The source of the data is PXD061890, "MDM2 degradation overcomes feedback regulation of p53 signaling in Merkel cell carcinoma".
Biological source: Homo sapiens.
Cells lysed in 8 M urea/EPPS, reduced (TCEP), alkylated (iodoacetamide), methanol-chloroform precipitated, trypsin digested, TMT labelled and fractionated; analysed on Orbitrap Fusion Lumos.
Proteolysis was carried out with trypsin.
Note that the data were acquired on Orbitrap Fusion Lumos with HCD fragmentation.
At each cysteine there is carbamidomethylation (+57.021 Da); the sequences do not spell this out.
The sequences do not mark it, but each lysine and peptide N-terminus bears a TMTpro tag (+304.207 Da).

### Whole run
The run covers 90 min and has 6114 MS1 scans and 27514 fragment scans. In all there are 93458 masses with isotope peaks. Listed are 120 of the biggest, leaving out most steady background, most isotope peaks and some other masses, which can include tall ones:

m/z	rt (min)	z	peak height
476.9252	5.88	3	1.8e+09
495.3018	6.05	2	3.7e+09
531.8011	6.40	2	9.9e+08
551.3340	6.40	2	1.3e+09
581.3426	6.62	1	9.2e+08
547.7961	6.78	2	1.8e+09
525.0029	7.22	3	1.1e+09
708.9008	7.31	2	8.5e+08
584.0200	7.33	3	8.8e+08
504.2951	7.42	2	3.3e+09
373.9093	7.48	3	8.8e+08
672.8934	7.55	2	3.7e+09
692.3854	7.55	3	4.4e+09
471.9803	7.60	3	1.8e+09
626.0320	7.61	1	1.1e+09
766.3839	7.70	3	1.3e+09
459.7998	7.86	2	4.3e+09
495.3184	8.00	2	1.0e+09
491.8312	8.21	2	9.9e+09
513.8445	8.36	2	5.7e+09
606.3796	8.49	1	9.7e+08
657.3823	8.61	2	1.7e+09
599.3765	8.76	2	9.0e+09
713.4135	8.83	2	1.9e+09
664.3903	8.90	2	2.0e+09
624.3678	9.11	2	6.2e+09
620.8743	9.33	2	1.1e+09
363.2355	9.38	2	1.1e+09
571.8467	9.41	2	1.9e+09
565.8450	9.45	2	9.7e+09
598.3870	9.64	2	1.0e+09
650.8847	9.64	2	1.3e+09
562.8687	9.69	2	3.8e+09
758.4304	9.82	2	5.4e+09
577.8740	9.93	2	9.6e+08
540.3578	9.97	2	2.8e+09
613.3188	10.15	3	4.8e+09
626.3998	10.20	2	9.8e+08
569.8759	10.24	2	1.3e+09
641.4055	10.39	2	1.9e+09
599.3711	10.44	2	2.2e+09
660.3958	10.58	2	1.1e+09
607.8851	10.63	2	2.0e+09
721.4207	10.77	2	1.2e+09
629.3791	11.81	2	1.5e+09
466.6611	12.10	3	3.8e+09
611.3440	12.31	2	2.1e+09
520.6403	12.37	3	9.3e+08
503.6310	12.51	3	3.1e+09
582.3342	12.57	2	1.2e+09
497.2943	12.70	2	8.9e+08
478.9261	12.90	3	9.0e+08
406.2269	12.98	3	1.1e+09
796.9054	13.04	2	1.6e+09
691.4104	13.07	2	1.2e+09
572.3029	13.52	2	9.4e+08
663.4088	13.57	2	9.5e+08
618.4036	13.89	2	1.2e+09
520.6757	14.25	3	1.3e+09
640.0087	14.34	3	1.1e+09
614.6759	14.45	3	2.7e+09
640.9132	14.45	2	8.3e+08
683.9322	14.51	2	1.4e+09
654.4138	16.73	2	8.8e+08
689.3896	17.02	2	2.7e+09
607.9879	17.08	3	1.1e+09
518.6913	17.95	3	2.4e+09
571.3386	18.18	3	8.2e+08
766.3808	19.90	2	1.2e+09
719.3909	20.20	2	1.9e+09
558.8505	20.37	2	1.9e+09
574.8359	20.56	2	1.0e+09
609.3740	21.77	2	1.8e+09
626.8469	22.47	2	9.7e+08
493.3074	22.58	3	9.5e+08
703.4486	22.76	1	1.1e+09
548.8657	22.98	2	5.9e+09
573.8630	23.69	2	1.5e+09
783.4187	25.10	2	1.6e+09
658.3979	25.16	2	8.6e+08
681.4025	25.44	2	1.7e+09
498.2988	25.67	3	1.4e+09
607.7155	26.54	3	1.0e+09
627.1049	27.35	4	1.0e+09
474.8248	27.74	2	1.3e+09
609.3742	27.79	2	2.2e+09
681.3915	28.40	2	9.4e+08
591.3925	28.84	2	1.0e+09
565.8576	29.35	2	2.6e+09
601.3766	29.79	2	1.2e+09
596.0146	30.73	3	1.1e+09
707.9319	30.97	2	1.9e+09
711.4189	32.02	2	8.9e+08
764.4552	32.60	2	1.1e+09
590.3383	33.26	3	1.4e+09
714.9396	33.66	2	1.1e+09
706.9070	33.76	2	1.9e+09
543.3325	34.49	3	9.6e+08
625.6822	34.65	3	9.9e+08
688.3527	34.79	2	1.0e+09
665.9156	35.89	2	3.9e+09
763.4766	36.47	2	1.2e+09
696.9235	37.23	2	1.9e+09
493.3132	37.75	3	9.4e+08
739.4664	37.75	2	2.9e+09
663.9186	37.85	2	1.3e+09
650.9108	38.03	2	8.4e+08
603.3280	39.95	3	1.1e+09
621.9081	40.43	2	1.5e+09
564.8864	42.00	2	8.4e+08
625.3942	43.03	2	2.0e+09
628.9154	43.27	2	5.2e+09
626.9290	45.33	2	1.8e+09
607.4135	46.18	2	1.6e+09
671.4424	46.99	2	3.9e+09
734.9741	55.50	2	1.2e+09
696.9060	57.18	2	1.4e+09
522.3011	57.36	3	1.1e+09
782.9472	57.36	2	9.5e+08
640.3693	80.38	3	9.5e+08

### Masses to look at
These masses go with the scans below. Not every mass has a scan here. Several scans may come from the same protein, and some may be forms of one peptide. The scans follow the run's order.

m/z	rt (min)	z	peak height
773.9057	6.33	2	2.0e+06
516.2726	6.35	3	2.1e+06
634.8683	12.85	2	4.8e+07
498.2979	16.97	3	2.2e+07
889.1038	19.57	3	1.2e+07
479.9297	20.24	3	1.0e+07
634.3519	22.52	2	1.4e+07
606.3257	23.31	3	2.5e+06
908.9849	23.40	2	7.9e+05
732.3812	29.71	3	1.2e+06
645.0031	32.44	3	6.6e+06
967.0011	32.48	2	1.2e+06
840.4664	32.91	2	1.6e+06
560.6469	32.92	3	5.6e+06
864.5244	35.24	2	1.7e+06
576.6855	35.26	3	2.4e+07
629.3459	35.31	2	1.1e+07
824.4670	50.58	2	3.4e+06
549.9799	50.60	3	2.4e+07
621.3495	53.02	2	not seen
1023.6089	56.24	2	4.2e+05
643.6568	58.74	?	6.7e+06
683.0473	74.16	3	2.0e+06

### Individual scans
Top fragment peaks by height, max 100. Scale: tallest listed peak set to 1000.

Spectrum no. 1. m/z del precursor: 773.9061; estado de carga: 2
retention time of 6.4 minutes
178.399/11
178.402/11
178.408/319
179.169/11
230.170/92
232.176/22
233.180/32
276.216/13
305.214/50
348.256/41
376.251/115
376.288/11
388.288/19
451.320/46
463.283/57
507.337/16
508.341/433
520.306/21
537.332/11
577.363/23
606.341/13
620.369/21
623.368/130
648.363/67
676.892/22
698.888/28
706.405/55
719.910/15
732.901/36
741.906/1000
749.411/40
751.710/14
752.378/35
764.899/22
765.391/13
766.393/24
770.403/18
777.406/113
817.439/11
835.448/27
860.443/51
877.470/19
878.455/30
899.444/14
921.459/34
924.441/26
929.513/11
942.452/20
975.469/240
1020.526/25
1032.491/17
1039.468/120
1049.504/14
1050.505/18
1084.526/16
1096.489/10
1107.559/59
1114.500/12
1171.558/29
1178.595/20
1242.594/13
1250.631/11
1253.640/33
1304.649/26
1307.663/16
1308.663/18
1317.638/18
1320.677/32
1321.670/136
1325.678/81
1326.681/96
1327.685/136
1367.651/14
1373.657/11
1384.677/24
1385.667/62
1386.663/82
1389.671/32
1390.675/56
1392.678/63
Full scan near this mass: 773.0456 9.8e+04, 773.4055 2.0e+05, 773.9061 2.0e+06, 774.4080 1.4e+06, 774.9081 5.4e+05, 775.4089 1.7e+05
First choice: ASGQEM(+15.99)N(+0.98)GK, 99%
Assigned peaks: {"prec-64^2": 741.906, "y2": 508.341, "b7-64": 975.469, "y3": 623.368, "b7": 1039.468, "b1": 376.251, "b5": 777.406, "b4": 648.363, "y8-64": 1107.559, "b2": 463.283, "y4-64": 706.405, "b6-64": 860.443, "cleaved tag": 305.214, "y1": 451.320, "a1": 348.256, "a5": 749.411, "y8": 1171.558, "y5-64": 835.448, "b6": 924.441, "y7-64": 1020.526, "prec-18^2": 764.899, "b3": 520.306, "a4": 620.369, "y4": 770.403, "b8-64": 1032.491, "y7": 1084.526, "y5": 899.444, "prec-17^2": 765.391, "y3-17": 606.341, "b8": 1096.489}

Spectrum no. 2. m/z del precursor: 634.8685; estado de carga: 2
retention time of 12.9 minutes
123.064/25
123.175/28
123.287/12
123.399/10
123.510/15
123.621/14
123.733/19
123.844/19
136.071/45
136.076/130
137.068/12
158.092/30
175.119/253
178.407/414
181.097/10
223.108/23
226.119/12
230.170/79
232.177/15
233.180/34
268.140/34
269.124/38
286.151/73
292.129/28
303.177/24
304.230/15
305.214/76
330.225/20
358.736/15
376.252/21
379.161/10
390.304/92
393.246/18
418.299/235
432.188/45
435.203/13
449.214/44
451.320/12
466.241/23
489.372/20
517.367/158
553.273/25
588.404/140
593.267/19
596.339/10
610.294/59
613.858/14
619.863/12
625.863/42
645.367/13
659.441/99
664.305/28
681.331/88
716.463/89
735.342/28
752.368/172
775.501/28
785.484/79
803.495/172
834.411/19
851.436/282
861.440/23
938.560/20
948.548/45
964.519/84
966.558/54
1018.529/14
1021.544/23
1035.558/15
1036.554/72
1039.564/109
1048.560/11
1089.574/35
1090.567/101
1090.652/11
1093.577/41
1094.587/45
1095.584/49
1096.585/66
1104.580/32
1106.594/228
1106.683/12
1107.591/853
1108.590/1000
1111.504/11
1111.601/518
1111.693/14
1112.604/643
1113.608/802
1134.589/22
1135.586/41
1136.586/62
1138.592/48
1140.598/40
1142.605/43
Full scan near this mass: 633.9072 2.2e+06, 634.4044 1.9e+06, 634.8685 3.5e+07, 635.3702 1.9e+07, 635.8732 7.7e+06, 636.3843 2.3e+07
First choice: LVAAGSYQR, 99%
Assigned peaks: {"y8": 851.436, "y1": 175.119, "b1": 418.299, "b6": 803.495, "y7": 752.368, "b2": 517.367, "b3": 588.404, "imm(Y)": 136.076, "b4": 659.441, "a1": 390.304, "b5": 716.463, "y6": 681.331, "b6-18": 785.484, "cleaved tag": 305.214, "y2-17": 286.151, "y5": 610.294, "b7": 966.558, "b7-18": 948.548, "y3-17": 449.214, "prec-18^2": 625.863, "y1-17": 158.092, "y6-17": 664.305, "a6": 775.501, "y7-17": 735.342, "y4": 553.273, "y2": 303.177, "y3": 466.241, "a7": 938.560, "a2": 489.372, "y8-17": 834.411, "y5-17": 593.267, "internal SYQ": 379.161}

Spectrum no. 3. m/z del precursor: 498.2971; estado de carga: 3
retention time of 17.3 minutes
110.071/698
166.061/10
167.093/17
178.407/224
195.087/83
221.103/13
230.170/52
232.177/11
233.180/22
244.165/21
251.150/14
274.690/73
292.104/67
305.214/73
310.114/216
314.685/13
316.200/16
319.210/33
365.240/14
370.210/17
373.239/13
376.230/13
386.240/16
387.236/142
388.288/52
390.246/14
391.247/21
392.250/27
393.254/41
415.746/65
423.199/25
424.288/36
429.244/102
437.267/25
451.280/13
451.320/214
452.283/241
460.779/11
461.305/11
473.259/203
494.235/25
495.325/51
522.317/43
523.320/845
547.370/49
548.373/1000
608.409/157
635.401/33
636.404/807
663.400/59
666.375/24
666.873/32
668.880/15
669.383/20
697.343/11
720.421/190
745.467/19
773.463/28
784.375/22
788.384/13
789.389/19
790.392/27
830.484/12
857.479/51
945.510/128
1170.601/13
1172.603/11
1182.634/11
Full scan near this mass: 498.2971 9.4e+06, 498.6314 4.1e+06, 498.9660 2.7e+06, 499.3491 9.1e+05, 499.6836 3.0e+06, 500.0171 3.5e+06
First choice: FAIHGDPK, 99%
Assigned peaks: {"y2": 548.373, "b2": 523.320, "b3": 636.404, "imm(H)": 110.071, "b1": 452.283, "internal HGD": 310.114, "y1": 451.320, "b6^2": 473.259, "y4": 720.421, "a3": 608.409, "b4^2": 387.236, "b6": 945.510, "y5^2": 429.244, "internal HG": 195.087, "cleaved tag": 305.214, "y2^2": 274.690, "b5^2": 415.746, "y3": 663.400, "y5": 857.479, "a2": 495.325, "a1": 424.288, "b4": 773.463, "internal IHGD": 423.199, "a4": 745.467, "internal HG-28": 167.093, "internal IH": 251.150, "b5": 830.484}

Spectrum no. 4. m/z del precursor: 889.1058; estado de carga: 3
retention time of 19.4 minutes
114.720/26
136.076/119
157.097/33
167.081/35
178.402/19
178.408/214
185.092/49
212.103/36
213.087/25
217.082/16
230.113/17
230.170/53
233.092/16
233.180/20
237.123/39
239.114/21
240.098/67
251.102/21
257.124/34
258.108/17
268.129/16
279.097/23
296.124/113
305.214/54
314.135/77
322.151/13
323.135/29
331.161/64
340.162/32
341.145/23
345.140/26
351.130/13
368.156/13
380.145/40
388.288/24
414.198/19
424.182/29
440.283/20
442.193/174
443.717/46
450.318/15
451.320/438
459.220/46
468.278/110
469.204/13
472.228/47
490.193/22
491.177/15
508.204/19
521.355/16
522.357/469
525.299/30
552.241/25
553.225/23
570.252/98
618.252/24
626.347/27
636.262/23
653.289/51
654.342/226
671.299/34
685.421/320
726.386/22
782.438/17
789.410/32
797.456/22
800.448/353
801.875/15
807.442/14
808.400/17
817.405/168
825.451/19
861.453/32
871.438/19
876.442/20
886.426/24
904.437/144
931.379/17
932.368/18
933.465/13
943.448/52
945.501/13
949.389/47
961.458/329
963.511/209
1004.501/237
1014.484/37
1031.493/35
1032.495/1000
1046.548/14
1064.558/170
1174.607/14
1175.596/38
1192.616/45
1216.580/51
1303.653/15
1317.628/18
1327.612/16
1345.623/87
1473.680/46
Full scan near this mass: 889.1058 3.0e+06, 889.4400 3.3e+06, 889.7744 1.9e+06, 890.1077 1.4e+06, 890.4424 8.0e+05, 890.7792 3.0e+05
First choice: no peptide assigned

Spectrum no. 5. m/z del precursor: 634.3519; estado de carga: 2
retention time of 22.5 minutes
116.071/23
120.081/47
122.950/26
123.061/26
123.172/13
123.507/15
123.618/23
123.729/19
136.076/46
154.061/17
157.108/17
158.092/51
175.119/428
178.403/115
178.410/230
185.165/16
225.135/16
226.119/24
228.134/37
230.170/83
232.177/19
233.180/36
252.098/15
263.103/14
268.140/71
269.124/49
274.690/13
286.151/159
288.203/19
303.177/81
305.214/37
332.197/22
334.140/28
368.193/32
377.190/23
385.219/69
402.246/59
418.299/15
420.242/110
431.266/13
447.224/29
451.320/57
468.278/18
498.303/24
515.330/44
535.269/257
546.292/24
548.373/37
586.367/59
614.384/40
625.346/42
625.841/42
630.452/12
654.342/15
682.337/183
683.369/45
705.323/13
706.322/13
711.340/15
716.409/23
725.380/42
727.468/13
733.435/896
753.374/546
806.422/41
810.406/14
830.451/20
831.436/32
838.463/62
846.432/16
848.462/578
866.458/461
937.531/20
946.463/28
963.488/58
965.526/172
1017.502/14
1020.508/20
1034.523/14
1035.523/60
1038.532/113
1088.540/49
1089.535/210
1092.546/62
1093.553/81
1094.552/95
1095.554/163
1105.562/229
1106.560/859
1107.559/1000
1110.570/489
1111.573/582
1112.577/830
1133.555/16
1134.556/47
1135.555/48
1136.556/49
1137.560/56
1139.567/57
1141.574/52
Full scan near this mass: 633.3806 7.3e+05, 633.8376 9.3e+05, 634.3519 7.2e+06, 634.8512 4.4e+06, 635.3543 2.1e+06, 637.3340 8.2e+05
First choice: DDFALVQR, 99%
Assigned peaks: {"y6": 733.435, "y7": 848.462, "b4": 753.374, "b5": 866.458, "y1": 175.119, "b2": 535.269, "b3": 682.337, "b6": 965.526, "y2-17": 286.151, "b1": 420.242, "y2": 303.177, "y3-17": 385.219, "a5": 838.463, "y5": 586.367, "y3": 402.246, "y1-17": 158.092, "imm(F)": 120.081, "y4": 515.330, "a4": 725.380, "prec-17^2": 625.841, "prec-18^2": 625.346, "cleaved tag": 305.214, "y7-17": 831.436, "internal DFAL": 447.224, "internal DFA": 334.140, "y4-17": 498.303, "y6-17": 716.409, "internal FAL": 332.197, "y7-18": 830.451, "a6": 937.531, "y1-18": 157.108, "a3": 654.342, "internal FALV": 431.266}

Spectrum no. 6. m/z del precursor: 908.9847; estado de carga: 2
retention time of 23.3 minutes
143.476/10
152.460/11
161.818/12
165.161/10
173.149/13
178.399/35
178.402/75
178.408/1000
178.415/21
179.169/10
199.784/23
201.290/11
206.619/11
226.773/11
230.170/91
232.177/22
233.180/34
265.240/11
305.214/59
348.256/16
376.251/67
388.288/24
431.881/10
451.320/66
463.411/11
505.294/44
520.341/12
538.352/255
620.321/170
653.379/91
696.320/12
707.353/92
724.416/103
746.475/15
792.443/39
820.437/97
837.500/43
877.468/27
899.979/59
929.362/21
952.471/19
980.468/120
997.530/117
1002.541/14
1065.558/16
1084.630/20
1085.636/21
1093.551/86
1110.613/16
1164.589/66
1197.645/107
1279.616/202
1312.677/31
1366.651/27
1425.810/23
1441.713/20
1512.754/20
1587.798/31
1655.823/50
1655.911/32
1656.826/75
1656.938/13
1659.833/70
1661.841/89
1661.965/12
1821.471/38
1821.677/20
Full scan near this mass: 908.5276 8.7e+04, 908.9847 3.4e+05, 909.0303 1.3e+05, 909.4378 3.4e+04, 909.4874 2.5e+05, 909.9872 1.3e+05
First choice: AEDSICLADSK, 99%
Assigned peaks: {"y2": 538.352, "b9": 1279.616, "b3": 620.321, "b6": 980.468, "y6": 997.530, "y8": 1197.645, "y4": 724.416, "b5": 820.437, "b4": 707.353, "y3": 653.379, "b7": 1093.551, "b1": 376.251, "y1": 451.320, "b8": 1164.589, "prec-18^2": 899.979, "cleaved tag": 305.214, "b2": 505.294, "y5": 837.500, "a5": 792.443, "y9": 1312.677, "b10": 1366.651, "y10": 1441.713, "a6": 952.471, "a1": 348.256, "a7": 1065.558, "y7": 1110.613, "y2-18": 520.341}

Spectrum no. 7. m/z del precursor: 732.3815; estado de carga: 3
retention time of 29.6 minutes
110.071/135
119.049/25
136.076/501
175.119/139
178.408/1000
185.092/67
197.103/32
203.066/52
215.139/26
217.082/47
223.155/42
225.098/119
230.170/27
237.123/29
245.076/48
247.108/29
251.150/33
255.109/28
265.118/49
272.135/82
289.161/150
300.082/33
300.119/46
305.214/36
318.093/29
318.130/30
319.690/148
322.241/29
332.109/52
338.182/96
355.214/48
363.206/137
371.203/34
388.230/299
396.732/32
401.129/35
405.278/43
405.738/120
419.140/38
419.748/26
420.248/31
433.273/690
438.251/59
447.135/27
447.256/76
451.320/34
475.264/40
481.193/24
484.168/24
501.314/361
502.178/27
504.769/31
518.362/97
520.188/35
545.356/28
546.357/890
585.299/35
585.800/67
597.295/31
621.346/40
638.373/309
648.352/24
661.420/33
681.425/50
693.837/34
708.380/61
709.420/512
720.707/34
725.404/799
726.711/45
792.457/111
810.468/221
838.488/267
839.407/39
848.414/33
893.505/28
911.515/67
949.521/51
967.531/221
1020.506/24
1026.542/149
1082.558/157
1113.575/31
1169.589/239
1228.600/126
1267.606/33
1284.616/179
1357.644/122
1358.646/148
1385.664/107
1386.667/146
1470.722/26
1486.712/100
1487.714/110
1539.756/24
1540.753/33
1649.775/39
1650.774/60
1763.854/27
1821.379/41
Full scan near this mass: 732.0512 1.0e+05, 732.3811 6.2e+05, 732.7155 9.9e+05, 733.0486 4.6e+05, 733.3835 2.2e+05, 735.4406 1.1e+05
First choice: QIYTTDSDEISHIVNR, 99%
Assigned peaks: {"b2": 546.357, "y6": 725.404, "b1": 433.273, "b3": 709.420, "imm(Y)": 136.076, "y4": 501.314, "y5": 638.373, "y3": 388.230, "y7": 838.488, "y10": 1169.589, "y8": 967.531, "b4": 810.468, "y11": 1284.616, "y9": 1082.558, "y2": 289.161, "b6": 1026.542, "b9 iso1": 1358.646, "y5^2": 319.690, "y12 iso1": 1386.667, "y1": 175.119, "y6^2": 363.206, "imm(H)": 110.071, "b8": 1228.600, "b9": 1357.644, "internal SH": 225.098, "b4-18": 792.457, "y13 iso1": 1487.714, "y12": 1385.664, "y13": 1486.712, "a2": 518.362, "internal ISH": 338.182, "y2-17": 272.135, "b5": 911.515, "y6-17": 708.380, "y14 iso1": 1650.774, "internal DS": 203.066, "internal SDE": 332.109, "y8-18": 949.521, "a3": 681.425, "internal YT": 265.118, "internal DE": 245.076, "internal TD": 217.082, "internal TTD-18": 300.119, "prec-17^3": 726.711, "a1": 405.278, "internal HI-28": 223.155, "y5-17": 621.346, "y8-18^2": 475.264, "y14": 1649.775, "internal TDSD": 419.140, "cleaved tag": 305.214, "y10^2": 585.299, "y3-17": 371.203, "b11-18 iso1": 1540.753, "internal HI": 251.150, "internal DSD-18": 300.082, "internal SH-28": 197.103, "b7": 1113.575, "internal TTD": 318.130, "internal YT-18": 247.108, "internal DSD": 318.093, "internal YT-28": 237.123, "b5-18": 893.505, "internal DSDE": 447.135, "y7^2": 419.748, "b10": 1470.722, "b11-18": 1539.756, "internal YTTD": 481.193}

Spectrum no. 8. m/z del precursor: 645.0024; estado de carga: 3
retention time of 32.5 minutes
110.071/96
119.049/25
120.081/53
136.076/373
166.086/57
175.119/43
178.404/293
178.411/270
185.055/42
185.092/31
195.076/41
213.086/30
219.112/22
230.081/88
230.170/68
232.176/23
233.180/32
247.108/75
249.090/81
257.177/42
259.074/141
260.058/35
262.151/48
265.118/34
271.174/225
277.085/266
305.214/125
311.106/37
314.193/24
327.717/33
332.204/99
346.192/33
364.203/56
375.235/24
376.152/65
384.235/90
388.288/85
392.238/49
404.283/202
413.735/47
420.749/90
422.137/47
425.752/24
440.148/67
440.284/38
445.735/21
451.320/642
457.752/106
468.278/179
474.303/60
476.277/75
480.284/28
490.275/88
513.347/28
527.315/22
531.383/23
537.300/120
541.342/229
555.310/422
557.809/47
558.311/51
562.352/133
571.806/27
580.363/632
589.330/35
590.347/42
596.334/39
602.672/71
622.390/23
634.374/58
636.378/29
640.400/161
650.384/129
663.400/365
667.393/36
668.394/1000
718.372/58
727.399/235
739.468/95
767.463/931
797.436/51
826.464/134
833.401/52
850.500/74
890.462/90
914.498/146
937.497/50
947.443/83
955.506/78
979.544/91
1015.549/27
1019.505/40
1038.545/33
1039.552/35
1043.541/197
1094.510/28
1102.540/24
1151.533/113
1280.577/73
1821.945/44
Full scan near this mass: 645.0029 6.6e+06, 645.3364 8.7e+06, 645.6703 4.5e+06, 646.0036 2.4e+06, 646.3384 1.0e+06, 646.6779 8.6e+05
First choice: YSLVM(+15.99)EYM(+15.99)EK, 99%
Assigned peaks: {"b3": 668.394, "b4": 767.463, "y1": 451.320, "y2": 580.363, "b2": 555.310, "imm(Y)": 136.076, "y3-64": 663.400, "internal M(+15.99)E": 277.085, "y3": 727.399, "b6": 1043.541, "b1": 468.278, "a3": 640.400, "b5": 914.498, "internal M(+15.99)E-18": 259.074, "y4-64": 826.464, "y2-18": 562.352, "b3-18": 650.384, "cleaved tag": 305.214, "b2-18": 537.300, "y3-64^2": 332.204, "a4": 739.468, "b6-64": 979.544, "y4": 890.462, "internal M(+15.99)E-28": 249.090, "y5-64": 955.506, "b5-64": 850.500, "internal M(+15.99)EY": 440.148, "internal VM(+15.99)E": 376.152, "y3^2": 364.203, "internal M(+15.99)EY-18": 422.137, "y4-64^2": 413.735, "y5": 1019.505, "a1": 440.284, "internal YM(+15.99)": 311.106, "a6": 1015.549, "y6-64": 1102.540, "a2": 527.315, "y4^2": 445.735}

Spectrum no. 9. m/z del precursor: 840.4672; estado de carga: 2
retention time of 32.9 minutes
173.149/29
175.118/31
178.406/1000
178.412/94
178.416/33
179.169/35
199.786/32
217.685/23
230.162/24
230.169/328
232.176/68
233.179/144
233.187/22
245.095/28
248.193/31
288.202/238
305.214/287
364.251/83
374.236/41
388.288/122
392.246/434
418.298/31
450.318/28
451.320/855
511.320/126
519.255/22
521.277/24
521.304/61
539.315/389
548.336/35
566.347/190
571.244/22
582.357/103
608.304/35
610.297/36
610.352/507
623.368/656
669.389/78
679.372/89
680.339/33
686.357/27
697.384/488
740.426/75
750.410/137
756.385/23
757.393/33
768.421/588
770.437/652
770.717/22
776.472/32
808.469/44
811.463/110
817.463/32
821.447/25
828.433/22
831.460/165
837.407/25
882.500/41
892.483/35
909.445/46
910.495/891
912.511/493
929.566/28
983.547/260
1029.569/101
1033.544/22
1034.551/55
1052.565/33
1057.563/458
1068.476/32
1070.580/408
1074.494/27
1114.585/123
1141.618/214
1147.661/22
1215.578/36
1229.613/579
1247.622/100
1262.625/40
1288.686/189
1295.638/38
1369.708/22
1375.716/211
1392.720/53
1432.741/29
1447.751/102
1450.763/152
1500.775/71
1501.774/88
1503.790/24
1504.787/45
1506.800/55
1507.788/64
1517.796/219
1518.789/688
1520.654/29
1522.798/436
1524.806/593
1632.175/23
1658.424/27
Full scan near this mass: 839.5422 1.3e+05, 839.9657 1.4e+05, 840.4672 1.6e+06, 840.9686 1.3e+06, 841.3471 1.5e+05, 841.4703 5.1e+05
First choice: SFASAAAFGDK, 99%
Assigned peaks: {"b7": 910.495, "y1": 451.320, "y3": 623.368, "y4": 770.437, "b5": 768.421, "b10": 1229.613, "b3": 610.352, "y6": 912.511, "b4": 697.384, "b8": 1057.563, "b1": 392.246, "y8": 1070.580, "b2": 539.315, "cleaved tag": 305.214, "y7": 983.547, "y9": 1141.618, "y2": 566.347, "y10": 1288.686, "prec-18^2": 831.460, "b5-18": 750.410, "a2": 511.320, "b9": 1114.585, "a3": 582.357, "a8": 1029.569, "b4-18": 679.372, "a1": 364.251, "a4": 669.389, "a5": 740.426, "b2-18": 521.304, "a7": 882.500, "b7-18": 892.483, "y2-18": 548.336, "y8-18": 1052.565, "b6-18": 821.447}

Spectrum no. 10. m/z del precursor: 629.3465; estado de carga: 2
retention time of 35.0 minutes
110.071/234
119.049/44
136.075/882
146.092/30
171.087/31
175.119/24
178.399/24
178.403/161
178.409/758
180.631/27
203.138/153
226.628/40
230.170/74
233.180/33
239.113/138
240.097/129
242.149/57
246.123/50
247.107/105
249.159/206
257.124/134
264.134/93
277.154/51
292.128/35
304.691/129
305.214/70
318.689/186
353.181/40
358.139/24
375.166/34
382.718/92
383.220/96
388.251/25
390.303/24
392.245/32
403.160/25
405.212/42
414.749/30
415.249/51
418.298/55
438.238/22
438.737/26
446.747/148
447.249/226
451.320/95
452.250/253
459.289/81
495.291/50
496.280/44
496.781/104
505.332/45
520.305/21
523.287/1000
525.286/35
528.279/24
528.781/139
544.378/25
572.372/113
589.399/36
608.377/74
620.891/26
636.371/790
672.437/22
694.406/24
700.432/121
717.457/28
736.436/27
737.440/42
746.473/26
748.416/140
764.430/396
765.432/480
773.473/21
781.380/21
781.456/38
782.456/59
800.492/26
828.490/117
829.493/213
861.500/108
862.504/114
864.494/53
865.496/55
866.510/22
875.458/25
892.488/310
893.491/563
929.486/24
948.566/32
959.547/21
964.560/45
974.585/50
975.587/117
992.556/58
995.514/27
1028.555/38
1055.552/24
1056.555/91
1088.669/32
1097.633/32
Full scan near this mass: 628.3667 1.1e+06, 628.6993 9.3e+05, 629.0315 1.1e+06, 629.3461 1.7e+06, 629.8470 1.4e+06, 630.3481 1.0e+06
First choice: M(+15.99)ALQQYLA, 98%
Assigned peaks: {"b2": 523.287, "imm(Y)": 136.075, "b3": 636.371, "b4": 764.430, "b5": 892.488, "b1": 452.250, "y2": 203.138, "b4-64": 700.432, "b5-64": 828.490, "b3-64": 572.372, "b2-64": 459.289, "a3": 608.377, "cleaved tag": 305.214, "a5 iso1": 865.496, "a5": 864.494, "a2": 495.291, "internal QYL": 405.212, "a4": 736.436, "b5-17": 875.458, "b6": 1055.552}

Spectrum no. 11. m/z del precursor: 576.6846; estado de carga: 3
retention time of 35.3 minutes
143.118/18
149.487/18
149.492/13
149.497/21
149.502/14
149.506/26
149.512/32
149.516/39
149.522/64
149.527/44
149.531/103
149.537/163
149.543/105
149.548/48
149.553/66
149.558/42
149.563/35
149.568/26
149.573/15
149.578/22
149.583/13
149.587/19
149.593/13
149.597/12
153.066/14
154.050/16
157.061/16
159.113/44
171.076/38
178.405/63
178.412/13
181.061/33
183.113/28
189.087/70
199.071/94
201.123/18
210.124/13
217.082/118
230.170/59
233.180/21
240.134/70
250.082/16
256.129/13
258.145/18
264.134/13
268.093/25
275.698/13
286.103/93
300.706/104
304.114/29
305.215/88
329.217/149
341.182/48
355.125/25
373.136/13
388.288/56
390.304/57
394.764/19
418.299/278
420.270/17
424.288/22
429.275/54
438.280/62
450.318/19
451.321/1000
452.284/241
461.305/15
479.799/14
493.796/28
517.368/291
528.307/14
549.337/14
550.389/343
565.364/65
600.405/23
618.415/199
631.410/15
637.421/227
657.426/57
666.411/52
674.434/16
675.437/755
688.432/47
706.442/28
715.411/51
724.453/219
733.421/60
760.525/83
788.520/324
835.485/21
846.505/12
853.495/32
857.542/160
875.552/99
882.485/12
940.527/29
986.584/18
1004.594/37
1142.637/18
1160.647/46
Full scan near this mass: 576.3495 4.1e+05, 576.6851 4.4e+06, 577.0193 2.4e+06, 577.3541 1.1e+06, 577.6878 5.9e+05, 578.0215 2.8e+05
First choice: IVTGLSESSVK, 99%
Assigned peaks: {"y1": 451.321, "b4": 675.437, "y2": 550.389, "b5": 788.520, "b2": 517.368, "b1": 418.299, "y3": 637.421, "y4": 724.453, "b3": 618.415, "b6-18": 857.542, "internal SE": 217.082, "b6": 875.552, "internal SE-18": 199.071, "internal SES-18": 286.103, "cleaved tag": 305.215, "a5": 760.525, "internal VTG-18": 240.134, "internal SE-28": 189.087, "b4-18": 657.426, "a1": 390.304, "b9-18": 1160.647, "b7": 1004.594, "y5": 853.495, "y6": 940.527, "internal SES": 304.114, "internal VT-18": 183.113, "y4-18": 706.442, "b3-18": 600.405, "y5-18": 835.485, "b7-18": 986.584, "internal VTG": 258.145, "internal VT": 201.123, "y2^2": 275.698}
Probable second peptide in the scan: FPPSLSETNK [z=3] - b2 549.337, y2 565.364, y3 666.411, b4 733.421, b5 846.505, y5 882.485

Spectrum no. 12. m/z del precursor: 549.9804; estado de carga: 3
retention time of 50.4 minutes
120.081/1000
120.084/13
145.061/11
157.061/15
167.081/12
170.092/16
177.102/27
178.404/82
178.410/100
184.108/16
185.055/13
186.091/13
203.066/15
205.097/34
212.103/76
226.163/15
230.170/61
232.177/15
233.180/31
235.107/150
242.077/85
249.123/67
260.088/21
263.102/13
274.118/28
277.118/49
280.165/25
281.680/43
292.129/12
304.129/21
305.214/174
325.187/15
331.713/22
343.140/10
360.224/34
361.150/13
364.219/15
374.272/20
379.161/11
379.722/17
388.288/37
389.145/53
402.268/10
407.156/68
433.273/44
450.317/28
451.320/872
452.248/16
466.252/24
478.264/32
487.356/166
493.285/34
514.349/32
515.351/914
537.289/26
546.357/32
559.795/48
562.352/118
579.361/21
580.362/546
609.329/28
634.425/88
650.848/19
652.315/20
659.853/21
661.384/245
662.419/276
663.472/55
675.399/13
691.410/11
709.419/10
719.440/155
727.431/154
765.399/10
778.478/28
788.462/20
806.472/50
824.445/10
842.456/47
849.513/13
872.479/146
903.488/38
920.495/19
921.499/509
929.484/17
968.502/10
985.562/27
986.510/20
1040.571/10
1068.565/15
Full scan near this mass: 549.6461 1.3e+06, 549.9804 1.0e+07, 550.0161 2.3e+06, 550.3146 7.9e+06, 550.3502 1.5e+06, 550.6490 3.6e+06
First choice: PLFGSDFEK, 99%
Assigned peaks: {"imm(F)": 120.081, "b2": 515.351, "y1": 451.320, "y2": 580.362, "b6": 921.499, "b3": 662.419, "cleaved tag": 305.214, "a2": 487.356, "b4": 719.440, "y3": 727.431, "internal DF-28": 235.107, "y2-18": 562.352, "a3": 634.425, "internal GSD-18": 242.077, "internal FGSD": 407.156, "internal FE-28": 249.123, "b5": 806.472, "internal FE": 277.118, "y4": 842.456, "y2-18^2": 281.680, "b6-18": 903.488, "internal FG": 205.097, "a5": 778.478, "internal FGS-18": 274.118, "internal FG-28": 177.102, "internal GSD": 260.088, "b5-18": 788.462, "y6": 986.510, "a1": 374.272, "y5": 929.484, "internal SD": 203.066, "y3^2": 364.219, "y1^2": 226.163, "b7": 1068.565, "internal SD-18": 185.055, "internal DF": 263.102, "internal FGS": 292.129, "internal GS": 145.061, "y3-18": 709.419, "y4-18": 824.445, "y6-18": 968.502, "b1": 402.268, "a7": 1040.571}

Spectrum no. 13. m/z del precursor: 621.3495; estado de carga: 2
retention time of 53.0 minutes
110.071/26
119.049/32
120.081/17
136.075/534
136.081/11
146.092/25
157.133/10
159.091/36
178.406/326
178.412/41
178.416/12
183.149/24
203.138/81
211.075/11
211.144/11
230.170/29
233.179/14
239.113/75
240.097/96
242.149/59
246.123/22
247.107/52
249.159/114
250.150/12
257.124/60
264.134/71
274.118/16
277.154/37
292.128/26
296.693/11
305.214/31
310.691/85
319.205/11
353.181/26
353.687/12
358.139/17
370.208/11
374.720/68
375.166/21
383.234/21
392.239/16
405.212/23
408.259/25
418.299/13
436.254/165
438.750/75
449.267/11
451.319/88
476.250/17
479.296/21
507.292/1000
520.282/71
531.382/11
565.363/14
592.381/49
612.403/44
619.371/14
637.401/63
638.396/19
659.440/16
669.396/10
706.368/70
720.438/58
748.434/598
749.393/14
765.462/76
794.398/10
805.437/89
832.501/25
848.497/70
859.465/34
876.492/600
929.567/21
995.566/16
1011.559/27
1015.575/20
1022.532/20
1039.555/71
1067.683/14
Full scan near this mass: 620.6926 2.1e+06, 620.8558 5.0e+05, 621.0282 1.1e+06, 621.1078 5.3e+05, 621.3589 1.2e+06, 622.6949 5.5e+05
Against scan 10, this peptide measures about 15.99 Da lighter. Shared peaks include that scan's y2. Shifted by that mass: that scan's b1 to 436.254, b2 to 507.292, b4 to 748.434, b5 to 876.492, b6 to 1039.555.
First choice: MALQQYLA, 95%
Assigned peaks: {"b2": 507.292, "b5": 876.492, "b4": 748.434, "imm(Y)": 136.075, "b1": 436.254, "internal YL-28": 249.159, "y2": 203.138, "internal QY-28": 264.134, "b6": 1039.555, "a5": 848.497, "internal QQ": 257.124, "internal LQ": 242.149, "a4": 720.438, "a3": 592.381, "internal YL": 277.154, "b5-17": 859.465, "cleaved tag": 305.214, "a6": 1011.559, "internal QY": 292.128, "a1": 408.259, "internal QYL": 405.212, "a2": 479.296, "b6-17": 1022.532, "y4-18": 476.250, "internal LQQ": 370.208}

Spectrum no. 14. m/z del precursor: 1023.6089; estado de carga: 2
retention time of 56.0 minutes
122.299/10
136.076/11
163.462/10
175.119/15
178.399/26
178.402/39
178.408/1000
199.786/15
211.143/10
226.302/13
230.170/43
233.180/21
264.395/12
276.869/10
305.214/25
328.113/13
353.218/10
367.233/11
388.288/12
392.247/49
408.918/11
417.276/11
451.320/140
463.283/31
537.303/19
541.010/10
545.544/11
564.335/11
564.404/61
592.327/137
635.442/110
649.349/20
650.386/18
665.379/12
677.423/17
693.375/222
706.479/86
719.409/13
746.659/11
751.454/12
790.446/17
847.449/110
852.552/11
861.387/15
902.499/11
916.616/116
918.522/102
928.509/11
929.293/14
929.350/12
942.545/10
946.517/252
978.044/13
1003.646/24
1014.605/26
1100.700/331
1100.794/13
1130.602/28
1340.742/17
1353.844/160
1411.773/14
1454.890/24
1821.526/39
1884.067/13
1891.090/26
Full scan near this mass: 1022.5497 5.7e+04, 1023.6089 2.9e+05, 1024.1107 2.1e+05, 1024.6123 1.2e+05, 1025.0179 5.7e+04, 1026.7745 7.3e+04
First choice: SAETPGVPSPIAALK, 99%
Assigned peaks: {"y8": 1100.700, "b7": 946.517, "b4": 693.375, "y11": 1353.844, "y1": 451.320, "b3": 592.327, "y6": 916.616, "b6": 847.449, "y3": 635.442, "a7": 918.522, "y4": 706.479, "y2": 564.404, "b1": 392.247, "b2": 463.283, "b9": 1130.602, "prec-18^2": 1014.605, "cleaved tag": 305.214, "y12": 1454.890, "y7": 1003.646, "internal PSPIAA": 537.303, "b11": 1340.742, "y11^2": 677.423, "b12": 1411.773, "a4": 665.379, "b7-18": 928.509, "a3": 564.335, "internal PIAA": 353.218, "internal PI": 211.143}

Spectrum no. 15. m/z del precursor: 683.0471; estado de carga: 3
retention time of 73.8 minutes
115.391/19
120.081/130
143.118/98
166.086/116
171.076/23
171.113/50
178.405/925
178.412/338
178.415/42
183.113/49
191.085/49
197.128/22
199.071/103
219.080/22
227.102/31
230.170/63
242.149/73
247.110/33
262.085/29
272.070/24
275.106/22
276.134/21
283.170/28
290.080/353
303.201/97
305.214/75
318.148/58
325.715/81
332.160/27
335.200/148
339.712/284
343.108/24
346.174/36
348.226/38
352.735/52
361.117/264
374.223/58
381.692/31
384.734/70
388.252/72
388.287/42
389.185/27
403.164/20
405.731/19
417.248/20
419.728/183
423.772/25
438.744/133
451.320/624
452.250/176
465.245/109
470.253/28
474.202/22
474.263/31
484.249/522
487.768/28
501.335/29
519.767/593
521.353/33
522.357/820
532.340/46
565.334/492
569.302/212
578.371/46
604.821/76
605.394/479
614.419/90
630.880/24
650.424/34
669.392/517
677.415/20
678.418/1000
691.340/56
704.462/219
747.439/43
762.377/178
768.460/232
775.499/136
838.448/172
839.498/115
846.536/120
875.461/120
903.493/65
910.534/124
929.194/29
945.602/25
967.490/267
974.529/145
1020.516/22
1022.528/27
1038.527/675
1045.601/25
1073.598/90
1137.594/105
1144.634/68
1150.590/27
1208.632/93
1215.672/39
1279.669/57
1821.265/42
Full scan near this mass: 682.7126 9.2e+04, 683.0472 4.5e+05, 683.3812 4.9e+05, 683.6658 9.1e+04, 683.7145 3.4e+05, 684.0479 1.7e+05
First choice: M(+15.99)LLCEAVAAVM(+15.99)AK, 99%
Assigned peaks: {"b3": 678.418, "y2": 522.357, "b6": 1038.527, "y1": 451.320, "y3": 669.392, "b2": 565.334, "y3-64": 605.394, "internal CE": 290.080, "b5": 967.490, "internal CEA": 361.117, "y4": 768.460, "y4-64": 704.462, "b1": 452.250, "b4": 838.448, "y3^2": 335.200, "b6-64": 974.529, "y5-64": 775.499, "y6": 910.534, "y6-64": 846.536, "y5": 839.498, "b7": 1137.594, "internal AV-28": 143.118, "y3-64^2": 303.201, "b8": 1208.632, "b7-64": 1073.598, "b3-64": 614.419, "cleaved tag": 305.214, "internal AVA": 242.149, "y4^2": 384.734, "b8-64": 1144.634, "b5-64": 903.493, "internal AVM(+15.99)": 318.148, "b9": 1279.669, "y4-64^2": 352.735, "internal AV": 171.113, "internal M(+15.99)A-28": 191.085, "b9-64": 1215.672, "a3": 650.424, "internal VM(+15.99)": 247.110, "b2-64": 501.335, "internal CE-28": 262.085, "internal AAVM(+15.99)": 389.185, "y7-64": 945.602, "internal CE-18": 272.070, "internal CEA-18": 343.108, "internal M(+15.99)A": 219.080, "internal LCEA": 474.202, "b6-18": 1020.516, "internal LCE": 403.164}

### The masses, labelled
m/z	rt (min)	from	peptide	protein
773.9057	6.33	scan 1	ASGQEM(+15.99)N(+0.98)GK	TPPP3
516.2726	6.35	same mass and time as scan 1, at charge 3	ASGQEM(+15.99)N(+0.98)GK	TPPP3
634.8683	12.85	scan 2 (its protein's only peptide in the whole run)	LVAAGSYQR	PMF1 (rests on one peptide)
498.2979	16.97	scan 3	FAIHGDPK	TPPP3
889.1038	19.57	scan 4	unknown	-
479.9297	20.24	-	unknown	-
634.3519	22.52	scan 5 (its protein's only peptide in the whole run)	DDFALVQR	CC2D1A (rests on one peptide)
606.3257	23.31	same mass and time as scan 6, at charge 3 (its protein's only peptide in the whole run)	AEDSICLADSK	WAPL (rests on one peptide)
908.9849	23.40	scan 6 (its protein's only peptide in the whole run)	AEDSICLADSK	WAPL (rests on one peptide)
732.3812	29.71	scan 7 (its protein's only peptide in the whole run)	QIYTTDSDEISHIVNR	ETAA1 (rests on one peptide)
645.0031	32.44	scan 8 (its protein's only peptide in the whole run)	YSLVM(+15.99)EYM(+15.99)EK	RIPK1 (rests on one peptide)
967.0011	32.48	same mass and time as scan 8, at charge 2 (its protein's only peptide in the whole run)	YSLVM(+15.99)EYM(+15.99)EK	RIPK1 (rests on one peptide)
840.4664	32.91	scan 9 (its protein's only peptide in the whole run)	SFASAAAFGDK	KBTBD2 (rests on one peptide)
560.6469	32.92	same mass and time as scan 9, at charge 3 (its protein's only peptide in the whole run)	SFASAAAFGDK	KBTBD2 (rests on one peptide)
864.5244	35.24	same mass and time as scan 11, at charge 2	IVTGLSESSVK	ARMC8
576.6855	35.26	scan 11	IVTGLSESSVK	ARMC8
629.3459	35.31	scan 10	M(+15.99)ALQQYLA	ARMC8
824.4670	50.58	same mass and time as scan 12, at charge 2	PLFGSDFEK	IRF2BP1
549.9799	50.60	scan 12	PLFGSDFEK	IRF2BP1
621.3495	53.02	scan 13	MALQQYLA	ARMC8
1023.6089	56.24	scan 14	SAETPGVPSPIAALK	IRF2BP1
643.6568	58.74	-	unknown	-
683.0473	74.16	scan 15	M(+15.99)LLCEAVAAVM(+15.99)AK	RARS1

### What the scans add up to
- Scans 1 and 3: 2 peptides of Tubulin polymerization-promoting protein family member 3 (TPPP3, Q9BW30). These scans cover residues 17-33 of its 176 residues.
- Scans 10, 11 and 13: 2 peptides of Armadillo repeat-containing protein 8 (ARMC8, Q8IUR7). These scans cover residues 389-399 and 666-673 of its 673 residues.
- Scans 12 and 14: 2 peptides of Interferon regulatory factor 2-binding protein 1 (IRF2BP1, Q8IU81). These scans cover residues 190-198 and 413-427 of its 584 residues.